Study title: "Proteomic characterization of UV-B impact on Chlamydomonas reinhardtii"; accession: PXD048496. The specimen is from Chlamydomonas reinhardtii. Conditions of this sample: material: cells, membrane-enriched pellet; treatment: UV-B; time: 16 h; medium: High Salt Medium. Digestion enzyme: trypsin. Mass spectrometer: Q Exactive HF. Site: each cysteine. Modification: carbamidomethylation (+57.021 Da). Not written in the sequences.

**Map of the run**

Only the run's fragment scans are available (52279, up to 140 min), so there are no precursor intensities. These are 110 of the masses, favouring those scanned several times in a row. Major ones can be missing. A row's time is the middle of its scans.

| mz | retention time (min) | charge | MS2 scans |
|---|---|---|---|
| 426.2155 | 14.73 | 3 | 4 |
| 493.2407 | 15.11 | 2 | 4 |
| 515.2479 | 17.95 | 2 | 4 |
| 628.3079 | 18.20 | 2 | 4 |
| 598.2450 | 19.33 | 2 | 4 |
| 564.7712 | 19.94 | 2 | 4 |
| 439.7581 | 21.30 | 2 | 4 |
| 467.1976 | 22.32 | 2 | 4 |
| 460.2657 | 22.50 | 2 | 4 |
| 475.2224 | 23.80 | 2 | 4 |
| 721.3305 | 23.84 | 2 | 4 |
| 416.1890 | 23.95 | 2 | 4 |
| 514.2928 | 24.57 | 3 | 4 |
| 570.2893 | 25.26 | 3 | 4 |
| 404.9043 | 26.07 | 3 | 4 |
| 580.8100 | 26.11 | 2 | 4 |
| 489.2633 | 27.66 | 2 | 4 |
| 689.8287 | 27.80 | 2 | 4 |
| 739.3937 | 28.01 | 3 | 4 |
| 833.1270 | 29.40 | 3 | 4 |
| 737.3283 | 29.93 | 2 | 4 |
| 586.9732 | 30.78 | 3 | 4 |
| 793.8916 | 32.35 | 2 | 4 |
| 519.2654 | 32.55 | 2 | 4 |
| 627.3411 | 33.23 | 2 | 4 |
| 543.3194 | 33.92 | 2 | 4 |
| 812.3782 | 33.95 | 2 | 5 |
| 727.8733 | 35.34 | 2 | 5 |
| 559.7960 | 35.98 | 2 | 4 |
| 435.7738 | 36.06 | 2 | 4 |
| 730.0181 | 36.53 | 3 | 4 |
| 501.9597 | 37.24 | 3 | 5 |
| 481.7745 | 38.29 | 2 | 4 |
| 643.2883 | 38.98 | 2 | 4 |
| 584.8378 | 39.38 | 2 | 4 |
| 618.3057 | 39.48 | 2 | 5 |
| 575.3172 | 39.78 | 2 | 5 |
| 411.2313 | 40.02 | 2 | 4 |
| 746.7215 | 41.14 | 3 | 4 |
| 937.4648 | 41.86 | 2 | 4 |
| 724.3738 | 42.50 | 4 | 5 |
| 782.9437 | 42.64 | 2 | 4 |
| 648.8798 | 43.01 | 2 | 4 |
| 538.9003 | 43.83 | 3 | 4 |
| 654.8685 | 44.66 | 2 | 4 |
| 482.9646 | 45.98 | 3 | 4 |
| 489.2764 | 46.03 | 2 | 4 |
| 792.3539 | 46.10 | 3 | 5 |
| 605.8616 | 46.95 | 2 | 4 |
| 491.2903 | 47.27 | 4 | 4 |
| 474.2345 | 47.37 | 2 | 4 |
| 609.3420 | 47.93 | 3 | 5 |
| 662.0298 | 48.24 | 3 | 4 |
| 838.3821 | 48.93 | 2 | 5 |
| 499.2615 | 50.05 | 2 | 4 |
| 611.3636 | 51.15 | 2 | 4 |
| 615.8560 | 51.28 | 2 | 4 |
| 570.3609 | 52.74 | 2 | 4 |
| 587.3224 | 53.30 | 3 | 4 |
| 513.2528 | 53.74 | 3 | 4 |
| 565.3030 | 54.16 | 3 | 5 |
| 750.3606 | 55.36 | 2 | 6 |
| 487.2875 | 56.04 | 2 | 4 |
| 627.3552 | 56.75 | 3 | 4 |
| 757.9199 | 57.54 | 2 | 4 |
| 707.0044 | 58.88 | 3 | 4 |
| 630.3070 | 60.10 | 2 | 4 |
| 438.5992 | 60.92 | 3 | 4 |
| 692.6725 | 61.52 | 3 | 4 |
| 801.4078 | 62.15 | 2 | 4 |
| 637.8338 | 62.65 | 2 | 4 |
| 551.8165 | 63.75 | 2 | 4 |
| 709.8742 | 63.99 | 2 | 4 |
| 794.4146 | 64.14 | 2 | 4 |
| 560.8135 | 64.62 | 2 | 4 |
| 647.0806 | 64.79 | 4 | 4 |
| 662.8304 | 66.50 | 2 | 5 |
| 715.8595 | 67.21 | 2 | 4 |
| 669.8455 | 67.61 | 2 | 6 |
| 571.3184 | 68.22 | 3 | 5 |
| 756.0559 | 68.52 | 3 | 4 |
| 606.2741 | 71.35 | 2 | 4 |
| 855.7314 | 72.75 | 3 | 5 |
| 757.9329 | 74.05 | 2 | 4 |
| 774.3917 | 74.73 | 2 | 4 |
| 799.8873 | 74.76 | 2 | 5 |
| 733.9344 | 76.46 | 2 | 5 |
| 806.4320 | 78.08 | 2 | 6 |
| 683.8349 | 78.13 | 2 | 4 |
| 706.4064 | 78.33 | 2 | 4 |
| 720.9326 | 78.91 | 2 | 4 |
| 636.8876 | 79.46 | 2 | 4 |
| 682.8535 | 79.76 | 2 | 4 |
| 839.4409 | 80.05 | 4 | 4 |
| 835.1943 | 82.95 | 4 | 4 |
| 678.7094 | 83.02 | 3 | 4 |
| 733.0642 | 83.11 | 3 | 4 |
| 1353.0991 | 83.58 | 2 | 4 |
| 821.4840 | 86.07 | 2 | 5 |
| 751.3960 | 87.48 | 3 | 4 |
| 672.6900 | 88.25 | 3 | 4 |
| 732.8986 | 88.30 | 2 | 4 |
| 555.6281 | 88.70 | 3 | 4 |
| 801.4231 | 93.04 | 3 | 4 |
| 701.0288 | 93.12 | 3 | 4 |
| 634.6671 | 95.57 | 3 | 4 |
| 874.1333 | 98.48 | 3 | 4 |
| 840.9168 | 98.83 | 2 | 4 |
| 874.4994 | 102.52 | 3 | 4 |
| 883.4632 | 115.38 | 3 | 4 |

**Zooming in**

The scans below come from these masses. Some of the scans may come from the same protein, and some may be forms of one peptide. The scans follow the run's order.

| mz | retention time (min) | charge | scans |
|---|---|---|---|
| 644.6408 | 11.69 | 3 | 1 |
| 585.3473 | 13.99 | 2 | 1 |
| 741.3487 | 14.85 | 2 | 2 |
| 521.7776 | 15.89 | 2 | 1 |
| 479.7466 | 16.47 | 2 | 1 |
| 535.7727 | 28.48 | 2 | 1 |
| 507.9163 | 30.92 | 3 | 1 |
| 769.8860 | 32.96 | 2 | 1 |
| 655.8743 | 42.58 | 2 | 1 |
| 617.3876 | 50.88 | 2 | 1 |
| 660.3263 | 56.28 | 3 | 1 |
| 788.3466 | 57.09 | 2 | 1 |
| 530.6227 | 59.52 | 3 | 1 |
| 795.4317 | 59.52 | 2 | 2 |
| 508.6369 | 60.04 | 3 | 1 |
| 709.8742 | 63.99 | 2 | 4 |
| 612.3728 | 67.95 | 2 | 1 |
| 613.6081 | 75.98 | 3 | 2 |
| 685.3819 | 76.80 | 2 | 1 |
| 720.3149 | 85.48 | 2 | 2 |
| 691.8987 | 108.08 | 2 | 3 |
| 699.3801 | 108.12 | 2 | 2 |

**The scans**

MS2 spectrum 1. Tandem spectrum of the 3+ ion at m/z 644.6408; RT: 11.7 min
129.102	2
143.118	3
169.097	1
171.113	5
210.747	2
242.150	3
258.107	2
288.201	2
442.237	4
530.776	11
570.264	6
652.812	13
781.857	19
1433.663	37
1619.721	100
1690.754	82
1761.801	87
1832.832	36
Labelled peaks: {"530.776": "y11++", "652.812": "y13++", "1433.663": "y14+", "781.857": "y15++", "1619.721": "y16+", "1690.754": "y17+", "1761.801": "y18+", "1832.832": "y19+", "171.113": "b2+", "242.150": "b3+", "143.118": "a2+", "258.107": "int. AGE"}
Putative peptide: VAAAGEEEDTERGGGGLASR (strong, 90%)

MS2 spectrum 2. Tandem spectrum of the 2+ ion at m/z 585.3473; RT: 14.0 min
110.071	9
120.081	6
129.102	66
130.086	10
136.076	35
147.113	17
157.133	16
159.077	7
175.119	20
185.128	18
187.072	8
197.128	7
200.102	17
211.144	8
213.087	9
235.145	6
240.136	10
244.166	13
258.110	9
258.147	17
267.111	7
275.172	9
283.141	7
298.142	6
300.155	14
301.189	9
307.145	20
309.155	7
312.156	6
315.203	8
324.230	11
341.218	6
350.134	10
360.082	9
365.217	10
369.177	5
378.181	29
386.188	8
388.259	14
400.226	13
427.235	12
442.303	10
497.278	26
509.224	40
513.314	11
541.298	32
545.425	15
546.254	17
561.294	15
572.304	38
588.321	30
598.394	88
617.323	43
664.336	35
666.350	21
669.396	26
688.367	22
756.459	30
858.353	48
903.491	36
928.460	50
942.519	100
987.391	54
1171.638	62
Labelled peaks: {"147.113": "y1+", "275.172": "y2+", "388.259": "y3+", "598.394": "y5+", "756.459": "y7+", "942.519": "y9+", "572.304": "b6+", "129.102": "y1-H2O+", "130.086": "y1-NH3+", "258.147": "y2-NH3+", "211.144": "b2-NH3+", "315.203": "a3+", "324.230": "int. PLL"}
Putative peptide: KVDASAPLLQK (very strong, 99%)

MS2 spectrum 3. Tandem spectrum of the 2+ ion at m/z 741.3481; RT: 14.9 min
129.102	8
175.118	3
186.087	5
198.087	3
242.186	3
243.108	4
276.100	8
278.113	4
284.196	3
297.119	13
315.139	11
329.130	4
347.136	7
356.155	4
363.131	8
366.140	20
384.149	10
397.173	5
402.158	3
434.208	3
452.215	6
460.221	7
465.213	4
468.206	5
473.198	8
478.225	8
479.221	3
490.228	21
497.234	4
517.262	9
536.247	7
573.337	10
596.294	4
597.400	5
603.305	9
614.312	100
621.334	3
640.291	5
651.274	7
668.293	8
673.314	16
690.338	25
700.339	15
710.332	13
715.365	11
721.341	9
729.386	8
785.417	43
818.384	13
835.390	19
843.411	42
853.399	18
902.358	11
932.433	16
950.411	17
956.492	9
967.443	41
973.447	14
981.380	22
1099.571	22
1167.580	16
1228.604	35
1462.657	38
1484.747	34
Labelled peaks: {"490.228": "y4+", "603.305": "y5+", "690.338": "y6+", "853.399": "y7+", "967.443": "y8+", "402.158": "b4+", "473.198": "y4-NH3+", "673.314": "y6-NH3+", "835.390": "y7-H2O+", "950.411": "y8-NH3+", "297.119": "b3-H2O+", "384.149": "b4-H2O+", "497.234": "b5-H2O+", "478.225": "int. SINY"}
Putative peptide: EGQSINYSLKNDN (strong, 90%)

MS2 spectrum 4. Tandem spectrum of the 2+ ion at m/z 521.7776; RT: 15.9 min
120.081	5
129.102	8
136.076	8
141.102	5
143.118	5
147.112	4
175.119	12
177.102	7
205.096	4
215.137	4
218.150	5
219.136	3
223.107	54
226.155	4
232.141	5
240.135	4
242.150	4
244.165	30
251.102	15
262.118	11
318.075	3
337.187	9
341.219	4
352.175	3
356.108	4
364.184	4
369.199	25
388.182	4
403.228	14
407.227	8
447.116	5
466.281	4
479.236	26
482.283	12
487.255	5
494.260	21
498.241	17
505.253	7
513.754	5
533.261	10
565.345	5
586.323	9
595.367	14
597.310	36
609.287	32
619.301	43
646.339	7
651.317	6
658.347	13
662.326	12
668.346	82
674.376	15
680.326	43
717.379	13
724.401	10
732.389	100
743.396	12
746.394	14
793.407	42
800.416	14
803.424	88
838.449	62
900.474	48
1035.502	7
Labelled peaks: {"175.119": "y1+", "232.141": "y2+", "369.199": "y3+", "498.241": "y4+", "597.310": "y5+", "668.346": "y6+", "838.449": "y8+", "205.096": "b2+", "262.118": "b3+", "352.175": "y3-NH3+", "651.317": "y6-NH3+", "177.102": "a2+", "242.150": "int. GLA", "341.219": "int. GLAV", "120.081": "immonium F"}
Putative peptide: GFGLAVEHGR (very strong, 99%)
Further peaks fit a co-eluting peptide: AAAHQPVAVAIEADAK (3+, m/z 521.28): y1+ 147.112, y2+ 218.150, b5+ 479.236, y6+ 646.339, y7+ 717.379, b8+ 746.394

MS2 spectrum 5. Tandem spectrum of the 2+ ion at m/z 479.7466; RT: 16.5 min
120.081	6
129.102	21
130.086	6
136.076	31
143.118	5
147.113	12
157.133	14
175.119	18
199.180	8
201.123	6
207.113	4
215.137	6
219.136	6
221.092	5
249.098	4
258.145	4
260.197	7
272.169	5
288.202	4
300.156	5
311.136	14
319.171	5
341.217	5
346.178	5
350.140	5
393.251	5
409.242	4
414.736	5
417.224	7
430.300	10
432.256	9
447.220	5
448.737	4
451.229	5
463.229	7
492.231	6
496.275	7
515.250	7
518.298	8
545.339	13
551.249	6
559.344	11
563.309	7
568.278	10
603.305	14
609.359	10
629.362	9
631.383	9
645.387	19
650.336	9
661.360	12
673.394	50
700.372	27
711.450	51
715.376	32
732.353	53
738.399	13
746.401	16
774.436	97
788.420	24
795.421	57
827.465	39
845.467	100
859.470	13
Labelled peaks: {"147.113": "y1+", "409.242": "y3+", "496.275": "y4+", "609.359": "y5+", "738.399": "y6+", "795.421": "y7+", "221.092": "b2+", "350.140": "b3+", "129.102": "y1-H2O+", "130.086": "y1-NH3+", "136.076": "immonium Y"}
Putative peptide: YGEISYVK (very strong, 99%)

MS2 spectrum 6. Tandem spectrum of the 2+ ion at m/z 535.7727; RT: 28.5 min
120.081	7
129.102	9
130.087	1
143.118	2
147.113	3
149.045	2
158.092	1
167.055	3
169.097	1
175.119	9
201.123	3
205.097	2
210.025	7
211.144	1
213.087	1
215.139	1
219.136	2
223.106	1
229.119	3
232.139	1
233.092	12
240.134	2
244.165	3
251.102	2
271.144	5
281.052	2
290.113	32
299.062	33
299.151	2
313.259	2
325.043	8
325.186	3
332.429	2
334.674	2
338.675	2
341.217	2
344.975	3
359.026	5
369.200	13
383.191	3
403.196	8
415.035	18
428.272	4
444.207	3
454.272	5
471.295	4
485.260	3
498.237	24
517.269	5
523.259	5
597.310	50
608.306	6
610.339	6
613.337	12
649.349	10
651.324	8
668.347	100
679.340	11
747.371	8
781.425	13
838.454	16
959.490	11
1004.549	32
Relative to scan 4, this peptide measures about 27.99 Da heavier. The peaks in common include scan 4's y1+, y2+, y3+, y4+, y5+, y6+ and y8+. Moved by the same mass: scan 4's b2+ to 233.092, b3+ to 290.113.
Labelled peaks: {"175.119": "y1+", "232.139": "y2+", "369.200": "y3+", "498.237": "y4+", "597.310": "y5+", "668.347": "y6+", "334.674": "y6++", "781.425": "y7+", "838.454": "y8+", "233.092": "b2+", "290.113": "b3+", "403.196": "b4+", "158.092": "y1-NH3+", "651.324": "y6-NH3+", "205.097": "a2+", "201.123": "int. VE-CO", "229.119": "int. VE", "341.217": "int. GLAV", "120.081": "immonium F"}
Putative peptide: [Formyl]-GFGLAVEHGR (strong, 85%); else none of these (very weak, 15%)

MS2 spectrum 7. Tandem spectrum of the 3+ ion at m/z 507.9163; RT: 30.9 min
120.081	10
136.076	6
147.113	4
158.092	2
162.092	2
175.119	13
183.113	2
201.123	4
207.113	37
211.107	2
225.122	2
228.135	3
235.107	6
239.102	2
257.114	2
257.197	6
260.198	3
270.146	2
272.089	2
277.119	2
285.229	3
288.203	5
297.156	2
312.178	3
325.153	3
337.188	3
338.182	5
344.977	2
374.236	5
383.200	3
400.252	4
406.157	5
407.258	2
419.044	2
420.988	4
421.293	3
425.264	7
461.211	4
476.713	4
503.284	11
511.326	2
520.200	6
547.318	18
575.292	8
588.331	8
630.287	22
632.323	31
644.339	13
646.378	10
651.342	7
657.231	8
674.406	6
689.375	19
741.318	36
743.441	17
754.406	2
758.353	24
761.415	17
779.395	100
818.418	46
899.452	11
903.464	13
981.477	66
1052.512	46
Labelled peaks: {"175.119": "y1+", "312.178": "y2+", "425.264": "y3+", "588.331": "y4+", "689.375": "y5+", "818.418": "y6+", "981.477": "y7+", "1052.512": "y8+", "575.292": "y9++", "158.092": "y1-NH3+", "270.146": "int. TPA", "136.076": "immonium Y"}
Putative peptide: DGVTPAYETYLHR (very strong, 99%)

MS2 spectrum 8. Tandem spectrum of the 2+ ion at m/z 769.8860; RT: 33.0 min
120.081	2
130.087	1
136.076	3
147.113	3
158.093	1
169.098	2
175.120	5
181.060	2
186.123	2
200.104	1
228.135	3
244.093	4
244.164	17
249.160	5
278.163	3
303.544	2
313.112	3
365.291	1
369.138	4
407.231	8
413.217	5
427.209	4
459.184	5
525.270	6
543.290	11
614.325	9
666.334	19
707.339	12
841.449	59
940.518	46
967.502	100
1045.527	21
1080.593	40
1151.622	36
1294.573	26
Labelled peaks: {"147.113": "y1+", "244.164": "y2+", "407.231": "y3+", "666.334": "y6+", "967.502": "y9+", "1080.593": "y10+", "1151.622": "y11+", "244.093": "b3+", "459.184": "b6+", "130.087": "y1-NH3+", "136.076": "immonium Y"}
Putative peptide: GADGSAISTLTGTYPK (very strong, 99%)

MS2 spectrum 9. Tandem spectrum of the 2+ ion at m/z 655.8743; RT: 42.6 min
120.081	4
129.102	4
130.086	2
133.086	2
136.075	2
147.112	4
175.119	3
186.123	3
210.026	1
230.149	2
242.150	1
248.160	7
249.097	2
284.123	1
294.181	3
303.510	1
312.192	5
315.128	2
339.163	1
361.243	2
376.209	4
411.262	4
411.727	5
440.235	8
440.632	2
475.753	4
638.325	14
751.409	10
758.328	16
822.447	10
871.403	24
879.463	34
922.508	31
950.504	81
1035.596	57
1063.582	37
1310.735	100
Labelled peaks: {"147.112": "y1+", "248.160": "y2+", "361.243": "y3+", "638.325": "b6+", "751.409": "b7+", "376.209": "b7++", "822.447": "b8+", "411.727": "b8++", "879.463": "b9+", "440.235": "b9++", "950.504": "b10+", "475.753": "b10++", "1063.582": "b11+", "129.102": "y1-H2O+", "130.086": "y1-NH3+", "230.149": "y2-H2O+", "922.508": "a10+", "1035.596": "a11+", "1310.735": "prec+", "242.150": "int. LAG", "284.123": "int. PDA"}
Putative peptide: [Formyl]-RVPDAALAGALTK (very weak, 30%); else none of these (moderate, 70%)

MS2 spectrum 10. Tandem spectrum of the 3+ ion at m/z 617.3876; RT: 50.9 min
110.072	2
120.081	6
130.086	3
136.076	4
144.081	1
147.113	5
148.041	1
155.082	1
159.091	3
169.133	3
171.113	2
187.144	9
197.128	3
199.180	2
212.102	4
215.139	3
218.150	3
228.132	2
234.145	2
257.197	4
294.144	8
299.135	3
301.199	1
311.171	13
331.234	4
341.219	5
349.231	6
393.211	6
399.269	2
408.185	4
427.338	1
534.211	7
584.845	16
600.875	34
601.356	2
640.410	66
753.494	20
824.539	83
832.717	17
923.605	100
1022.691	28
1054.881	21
Labelled peaks: -
Putative peptide: no reliable match
Some peaks fit a peptide that may have been co-isolated: NPVVAIPVVVAR (2+, m/z 617.39): b2+ 212.102, b3+ 311.171, y6+ 640.410, y7+ 753.494, y8+ 824.539, y9+ 923.605

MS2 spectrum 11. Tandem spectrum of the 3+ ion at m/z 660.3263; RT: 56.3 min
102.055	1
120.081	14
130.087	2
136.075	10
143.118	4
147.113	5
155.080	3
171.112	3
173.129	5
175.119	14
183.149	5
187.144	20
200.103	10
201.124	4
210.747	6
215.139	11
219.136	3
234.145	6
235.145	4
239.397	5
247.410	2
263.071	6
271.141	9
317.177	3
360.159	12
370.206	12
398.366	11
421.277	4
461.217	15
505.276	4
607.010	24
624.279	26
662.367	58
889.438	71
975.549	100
Labelled peaks: {"175.119": "y1+", "889.438": "y8+", "200.103": "b3+", "271.141": "b4+", "370.206": "b5+", "102.055": "immonium E", "120.081": "immonium F"}
Putative peptide: GAAAVISCVGGFGSAEEQLR (strong, 90%)

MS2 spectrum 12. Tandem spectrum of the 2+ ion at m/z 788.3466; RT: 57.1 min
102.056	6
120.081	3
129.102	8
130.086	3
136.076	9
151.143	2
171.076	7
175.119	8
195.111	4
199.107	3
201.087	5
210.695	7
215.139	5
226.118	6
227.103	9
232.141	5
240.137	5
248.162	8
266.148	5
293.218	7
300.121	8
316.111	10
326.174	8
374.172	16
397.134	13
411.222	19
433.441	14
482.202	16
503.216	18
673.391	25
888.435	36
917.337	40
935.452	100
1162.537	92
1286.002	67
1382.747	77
Labelled peaks: {"248.162": "y2+", "411.222": "y3+", "935.452": "y7+", "171.076": "b2+", "300.121": "b3+", "917.337": "b8+", "129.102": "y1-H2O+", "130.086": "y1-NH3+", "397.134": "b4-H2O+", "316.111": "int. AED", "374.172": "int. PEF", "503.216": "int. PEFE", "102.056": "immonium E", "120.081": "immonium F", "136.076": "immonium Y"}
Putative peptide: [Formyl]-AAEDPEFETFYTK (moderate, 70%); else none of these (very weak, 30%)

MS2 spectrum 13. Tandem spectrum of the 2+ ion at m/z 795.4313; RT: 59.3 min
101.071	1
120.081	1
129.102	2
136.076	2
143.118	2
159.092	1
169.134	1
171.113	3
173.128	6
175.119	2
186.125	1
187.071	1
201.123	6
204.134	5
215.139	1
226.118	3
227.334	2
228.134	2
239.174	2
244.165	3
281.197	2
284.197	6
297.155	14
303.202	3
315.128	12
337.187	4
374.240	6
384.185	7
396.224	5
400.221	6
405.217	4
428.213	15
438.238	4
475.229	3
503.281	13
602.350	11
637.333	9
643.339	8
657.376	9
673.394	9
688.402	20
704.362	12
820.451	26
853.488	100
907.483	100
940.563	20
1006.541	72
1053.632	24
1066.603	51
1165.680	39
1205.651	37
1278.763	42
Labelled peaks: {"204.134": "y2+", "303.202": "y3+", "374.240": "y4+", "503.281": "y5+", "602.350": "y6+", "673.394": "y7+", "820.451": "y8+", "907.483": "y9+", "1006.541": "y10+", "1205.651": "y12+", "201.123": "b2+", "129.102": "y1-H2O+", "186.125": "y2-H2O+", "643.339": "y13-NH3++", "438.238": "b5-H2O+", "173.128": "a2+", "143.118": "int. AV-CO", "171.113": "int. AV", "228.134": "int. QV", "297.155": "int. PAQ", "384.185": "int. SPAQ", "396.224": "int. PAQV", "101.071": "immonium Q", "120.081": "immonium F"}
Putative peptide: SLSPAQVSFAVEAVGK (very strong, 99%)

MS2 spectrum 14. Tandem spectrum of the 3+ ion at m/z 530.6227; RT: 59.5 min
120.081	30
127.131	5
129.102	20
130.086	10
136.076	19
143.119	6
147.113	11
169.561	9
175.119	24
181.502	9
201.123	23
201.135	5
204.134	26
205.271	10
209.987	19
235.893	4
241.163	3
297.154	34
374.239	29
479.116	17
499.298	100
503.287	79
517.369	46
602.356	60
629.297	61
The same neutral mass as scan 13, at another charge and at about the same time. The peaks in common include scan 13's b2+, y2+, y4+, y5+ and y6+.
Labelled peaks: {"147.113": "y1+", "204.134": "y2+", "374.239": "y4+", "503.287": "y5+", "602.356": "y6+", "201.123": "b2+", "129.102": "y1-H2O+", "130.086": "y1-NH3+", "297.154": "int. PAQ", "120.081": "immonium F"}
Putative peptide: SLSPAQVSFAVEAVGK (strong, 90%)

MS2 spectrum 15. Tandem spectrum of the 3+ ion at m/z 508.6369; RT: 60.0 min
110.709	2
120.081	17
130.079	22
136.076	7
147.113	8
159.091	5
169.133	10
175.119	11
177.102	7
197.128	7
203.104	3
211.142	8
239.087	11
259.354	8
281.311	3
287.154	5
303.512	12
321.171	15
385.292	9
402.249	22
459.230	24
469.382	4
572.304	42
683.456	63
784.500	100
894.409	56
Labelled peaks: {"147.113": "y1+", "683.456": "y6+", "784.500": "y7+", "211.142": "b2+", "572.304": "b5+", "169.133": "int. PV-CO", "197.128": "int. PV", "120.081": "immonium F"}
Putative peptide: LPVFDPATGLLRPK (strong, 90%)

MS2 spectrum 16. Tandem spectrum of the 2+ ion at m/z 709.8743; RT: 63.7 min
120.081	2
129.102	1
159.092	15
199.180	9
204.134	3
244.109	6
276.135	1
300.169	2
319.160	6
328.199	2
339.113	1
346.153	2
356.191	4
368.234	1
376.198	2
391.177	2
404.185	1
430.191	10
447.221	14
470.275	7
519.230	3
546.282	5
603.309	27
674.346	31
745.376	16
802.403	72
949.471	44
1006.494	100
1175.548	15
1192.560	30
Labelled peaks: {"204.134": "y2+", "319.160": "y3+", "447.221": "y4+", "546.282": "y5+", "603.309": "y6+", "674.346": "y7+", "745.376": "y8+", "802.403": "y9+", "949.471": "y10+", "1006.494": "y11+", "1192.560": "y12+", "470.275": "b4+", "129.102": "y1-H2O+", "430.191": "y4-NH3+", "1175.548": "y12-NH3+", "199.180": "a2+", "244.109": "int. WG", "276.135": "int. FGA", "300.169": "int. LW", "356.191": "int. AGVQ", "391.177": "int. WGF", "120.081": "immonium F", "159.092": "immonium W"}
Putative peptide: LLWGFGAAGVQDGK (very strong, 99%)

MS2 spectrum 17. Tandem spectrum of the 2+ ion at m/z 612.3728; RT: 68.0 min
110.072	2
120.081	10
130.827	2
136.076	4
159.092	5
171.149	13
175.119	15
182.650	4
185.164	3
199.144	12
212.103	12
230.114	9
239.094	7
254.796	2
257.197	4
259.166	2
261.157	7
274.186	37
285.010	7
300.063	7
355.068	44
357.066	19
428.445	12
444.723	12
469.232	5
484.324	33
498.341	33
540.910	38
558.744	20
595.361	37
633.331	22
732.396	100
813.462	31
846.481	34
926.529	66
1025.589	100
Labelled peaks: {"175.119": "y1+", "274.186": "y2+", "484.324": "y4+", "926.529": "y8+", "1025.589": "y9+", "199.144": "b2+", "171.149": "a2+"}
Putative peptide: VVVLDVDLPVR (very strong, 99%)

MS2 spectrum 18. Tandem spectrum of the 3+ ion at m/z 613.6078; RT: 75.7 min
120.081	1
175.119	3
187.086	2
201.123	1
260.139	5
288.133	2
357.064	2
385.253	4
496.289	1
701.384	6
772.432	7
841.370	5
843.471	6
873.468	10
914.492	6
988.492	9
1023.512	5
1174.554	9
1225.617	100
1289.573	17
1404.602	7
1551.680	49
Labelled peaks: {"175.119": "y1+", "873.468": "y6+", "988.492": "y7+", "1174.554": "y9+", "1289.573": "y10+", "1404.602": "y11+", "1551.680": "y12+", "288.133": "b2+", "260.139": "a2+", "120.081": "immonium F"}
Putative peptide: TWFDDADDWLRQDR (very strong, 99%)

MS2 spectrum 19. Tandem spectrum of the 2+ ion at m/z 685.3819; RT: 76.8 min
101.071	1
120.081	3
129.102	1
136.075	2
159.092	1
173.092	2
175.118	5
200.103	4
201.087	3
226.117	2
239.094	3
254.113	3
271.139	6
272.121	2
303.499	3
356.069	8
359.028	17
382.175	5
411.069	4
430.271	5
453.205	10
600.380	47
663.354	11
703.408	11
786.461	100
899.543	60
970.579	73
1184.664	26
Labelled peaks: {"175.118": "y1+", "430.271": "y4+", "600.380": "y6+", "786.461": "y7+", "899.543": "y8+", "970.579": "y9+", "201.087": "b2+", "272.121": "b3+", "254.113": "b3-H2O+", "382.175": "b4-H2O+", "453.205": "b5-H2O+", "173.092": "a2+", "200.103": "int. AQ", "271.139": "int. AAQ", "101.071": "immonium Q", "159.092": "immonium W"}
Putative peptide: EAAQALWGLAALR (very strong, 99%)

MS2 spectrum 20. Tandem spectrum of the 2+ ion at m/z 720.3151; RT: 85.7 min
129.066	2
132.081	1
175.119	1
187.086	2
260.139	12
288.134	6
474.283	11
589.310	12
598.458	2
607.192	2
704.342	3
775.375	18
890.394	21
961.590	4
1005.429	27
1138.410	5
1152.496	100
Against scan 18, the neutral mass is about 399.19 Da lighter. Shared peaks include that scan's b2+ and y1+. Shifted by that mass: that scan's y6+ to 474.283 (y3+ here), y7+ to 589.310 (y4+ here), y9+ to 775.375 (y6+ here), y10+ to 890.394 (y7+ here), y11+ to 1005.429 (y8+ here).
Labelled peaks: {"175.119": "y1+", "474.283": "y3+", "589.310": "y4+", "704.342": "y5+", "775.375": "y6+", "890.394": "y7+", "1005.429": "y8+", "1152.496": "y9+", "288.134": "b2+", "260.139": "a2+"}
Putative peptide: TWFDDADDWLR (very strong, 99%)

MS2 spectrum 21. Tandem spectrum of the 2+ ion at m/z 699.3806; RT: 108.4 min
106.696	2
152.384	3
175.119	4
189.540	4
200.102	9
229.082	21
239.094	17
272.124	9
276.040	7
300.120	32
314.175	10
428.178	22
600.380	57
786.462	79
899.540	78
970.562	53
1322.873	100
Against scan 19, the neutral mass is about 28.00 Da heavier. The peaks in common include scan 19's y1+, y6+, y7+ and y8+. Moved by the same mass: scan 19's b2+ to 229.082, b3+ to 300.120.
Labelled peaks: {"175.119": "y1+", "600.380": "y6+", "786.462": "y7+", "899.540": "y8+", "229.082": "b2+", "300.120": "b3+", "428.178": "b4+", "272.124": "a3+", "200.102": "int. AQ"}
Putative peptide: [Formyl]-EAAQALWGLAALR (strong, 90%)

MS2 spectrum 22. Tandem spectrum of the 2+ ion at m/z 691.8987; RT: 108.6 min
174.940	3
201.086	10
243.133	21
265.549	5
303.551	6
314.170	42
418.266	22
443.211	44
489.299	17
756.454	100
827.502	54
Labelled peaks: {"418.266": "y4+", "489.299": "y5+", "756.454": "y8+", "827.502": "y9+", "243.133": "b2+", "314.170": "b3+", "443.211": "b4+", "201.086": "int. AE"}
Putative peptide: [Formyl]-TLAELAGPLAASLK (strong, 90%)

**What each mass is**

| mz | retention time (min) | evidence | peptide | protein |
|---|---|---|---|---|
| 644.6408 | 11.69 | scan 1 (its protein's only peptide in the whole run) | VAAAGEEEDTERGGGGLASR | RNA helicase (A0A2K3D3N2) (rests on one peptide) |
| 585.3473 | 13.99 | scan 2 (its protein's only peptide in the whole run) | KVDASAPLLQK | Uncharacterized protein (A0A2K3D376) (rests on one peptide) |
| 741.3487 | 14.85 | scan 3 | EGQSINYSLKNDN | - |
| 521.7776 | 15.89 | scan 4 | GFGLAVEHGR | Uncharacterized protein (A8J4Z4) |
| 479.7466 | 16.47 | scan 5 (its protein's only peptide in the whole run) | YGEISYVK | RRM domain-containing protein (A0A2K3CSY9) (rests on one peptide) |
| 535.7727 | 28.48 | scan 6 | [Formyl]-GFGLAVEHGR | Uncharacterized protein (A8J4Z4) |
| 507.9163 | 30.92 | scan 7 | DGVTPAYETYLHR | RNA helicase (A0A2K3DRJ8) |
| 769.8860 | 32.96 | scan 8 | GADGSAISTLTGTYPK | Ribophorin II (A0A2K3DH22) |
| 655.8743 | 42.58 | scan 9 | [Formyl]-RVPDAALAGALTK (only a guess) | Uncharacterized protein (A8J4Z4), if the peptide is right |
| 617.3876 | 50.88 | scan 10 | unknown | - |
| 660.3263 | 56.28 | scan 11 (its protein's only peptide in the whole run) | GAAAVISCVGGFGSAEEQLR | NAD-dependent epimerase/dehydratase domain-containing protein (A0A2K3DZJ9) (rests on one peptide) |
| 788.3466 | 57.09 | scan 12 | [Formyl]-AAEDPEFETFYTK (uncertain) | psbD, if the peptide is right |
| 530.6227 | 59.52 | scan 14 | SLSPAQVSFAVEAVGK | Uncharacterized protein (A8J4Z4) |
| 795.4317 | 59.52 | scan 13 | SLSPAQVSFAVEAVGK | Uncharacterized protein (A8J4Z4) |
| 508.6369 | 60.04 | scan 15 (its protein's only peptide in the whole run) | LPVFDPATGLLRPK | UDP-N-acetylglucosamine--dolichyl-phosphate N-acetylglucosaminephosphotransferase (A0A2K3CTN1) (rests on one peptide) |
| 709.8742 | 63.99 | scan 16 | LLWGFGAAGVQDGK | Uncharacterized protein (A8J4Z4) |
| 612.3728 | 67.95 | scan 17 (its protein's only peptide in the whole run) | VVVLDVDLPVR | CBS domain-containing protein (A0A2K3D1M9) (rests on one peptide) |
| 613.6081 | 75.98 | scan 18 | TWFDDADDWLRQDR | psbD |
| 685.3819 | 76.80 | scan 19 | EAAQALWGLAALR | Uncharacterized protein (A8J4Z4) |
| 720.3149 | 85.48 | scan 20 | TWFDDADDWLR | psbD |
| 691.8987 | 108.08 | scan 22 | [Formyl]-TLAELAGPLAASLK | Uncharacterized protein (A8J4Z4) |
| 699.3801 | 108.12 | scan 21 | [Formyl]-EAAQALWGLAALR | Uncharacterized protein (A8J4Z4) |

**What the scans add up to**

- Scans 4, 6, 13, 14, 16, 19, 21 and 22: 5 peptides of Uncharacterized protein (CHLRE_09g415550v5, A8J4Z4). These scans cover residues 117-146, 177-190, 210-222 and 349-358 of its 494 residues. Scan 9 may belong here too.
- Scans 18 and 20: 2 peptides of Photosystem II D2 protein (psbD, P06007). These scans cover residues 13-26 of its 352 residues. Scan 12 may belong here too.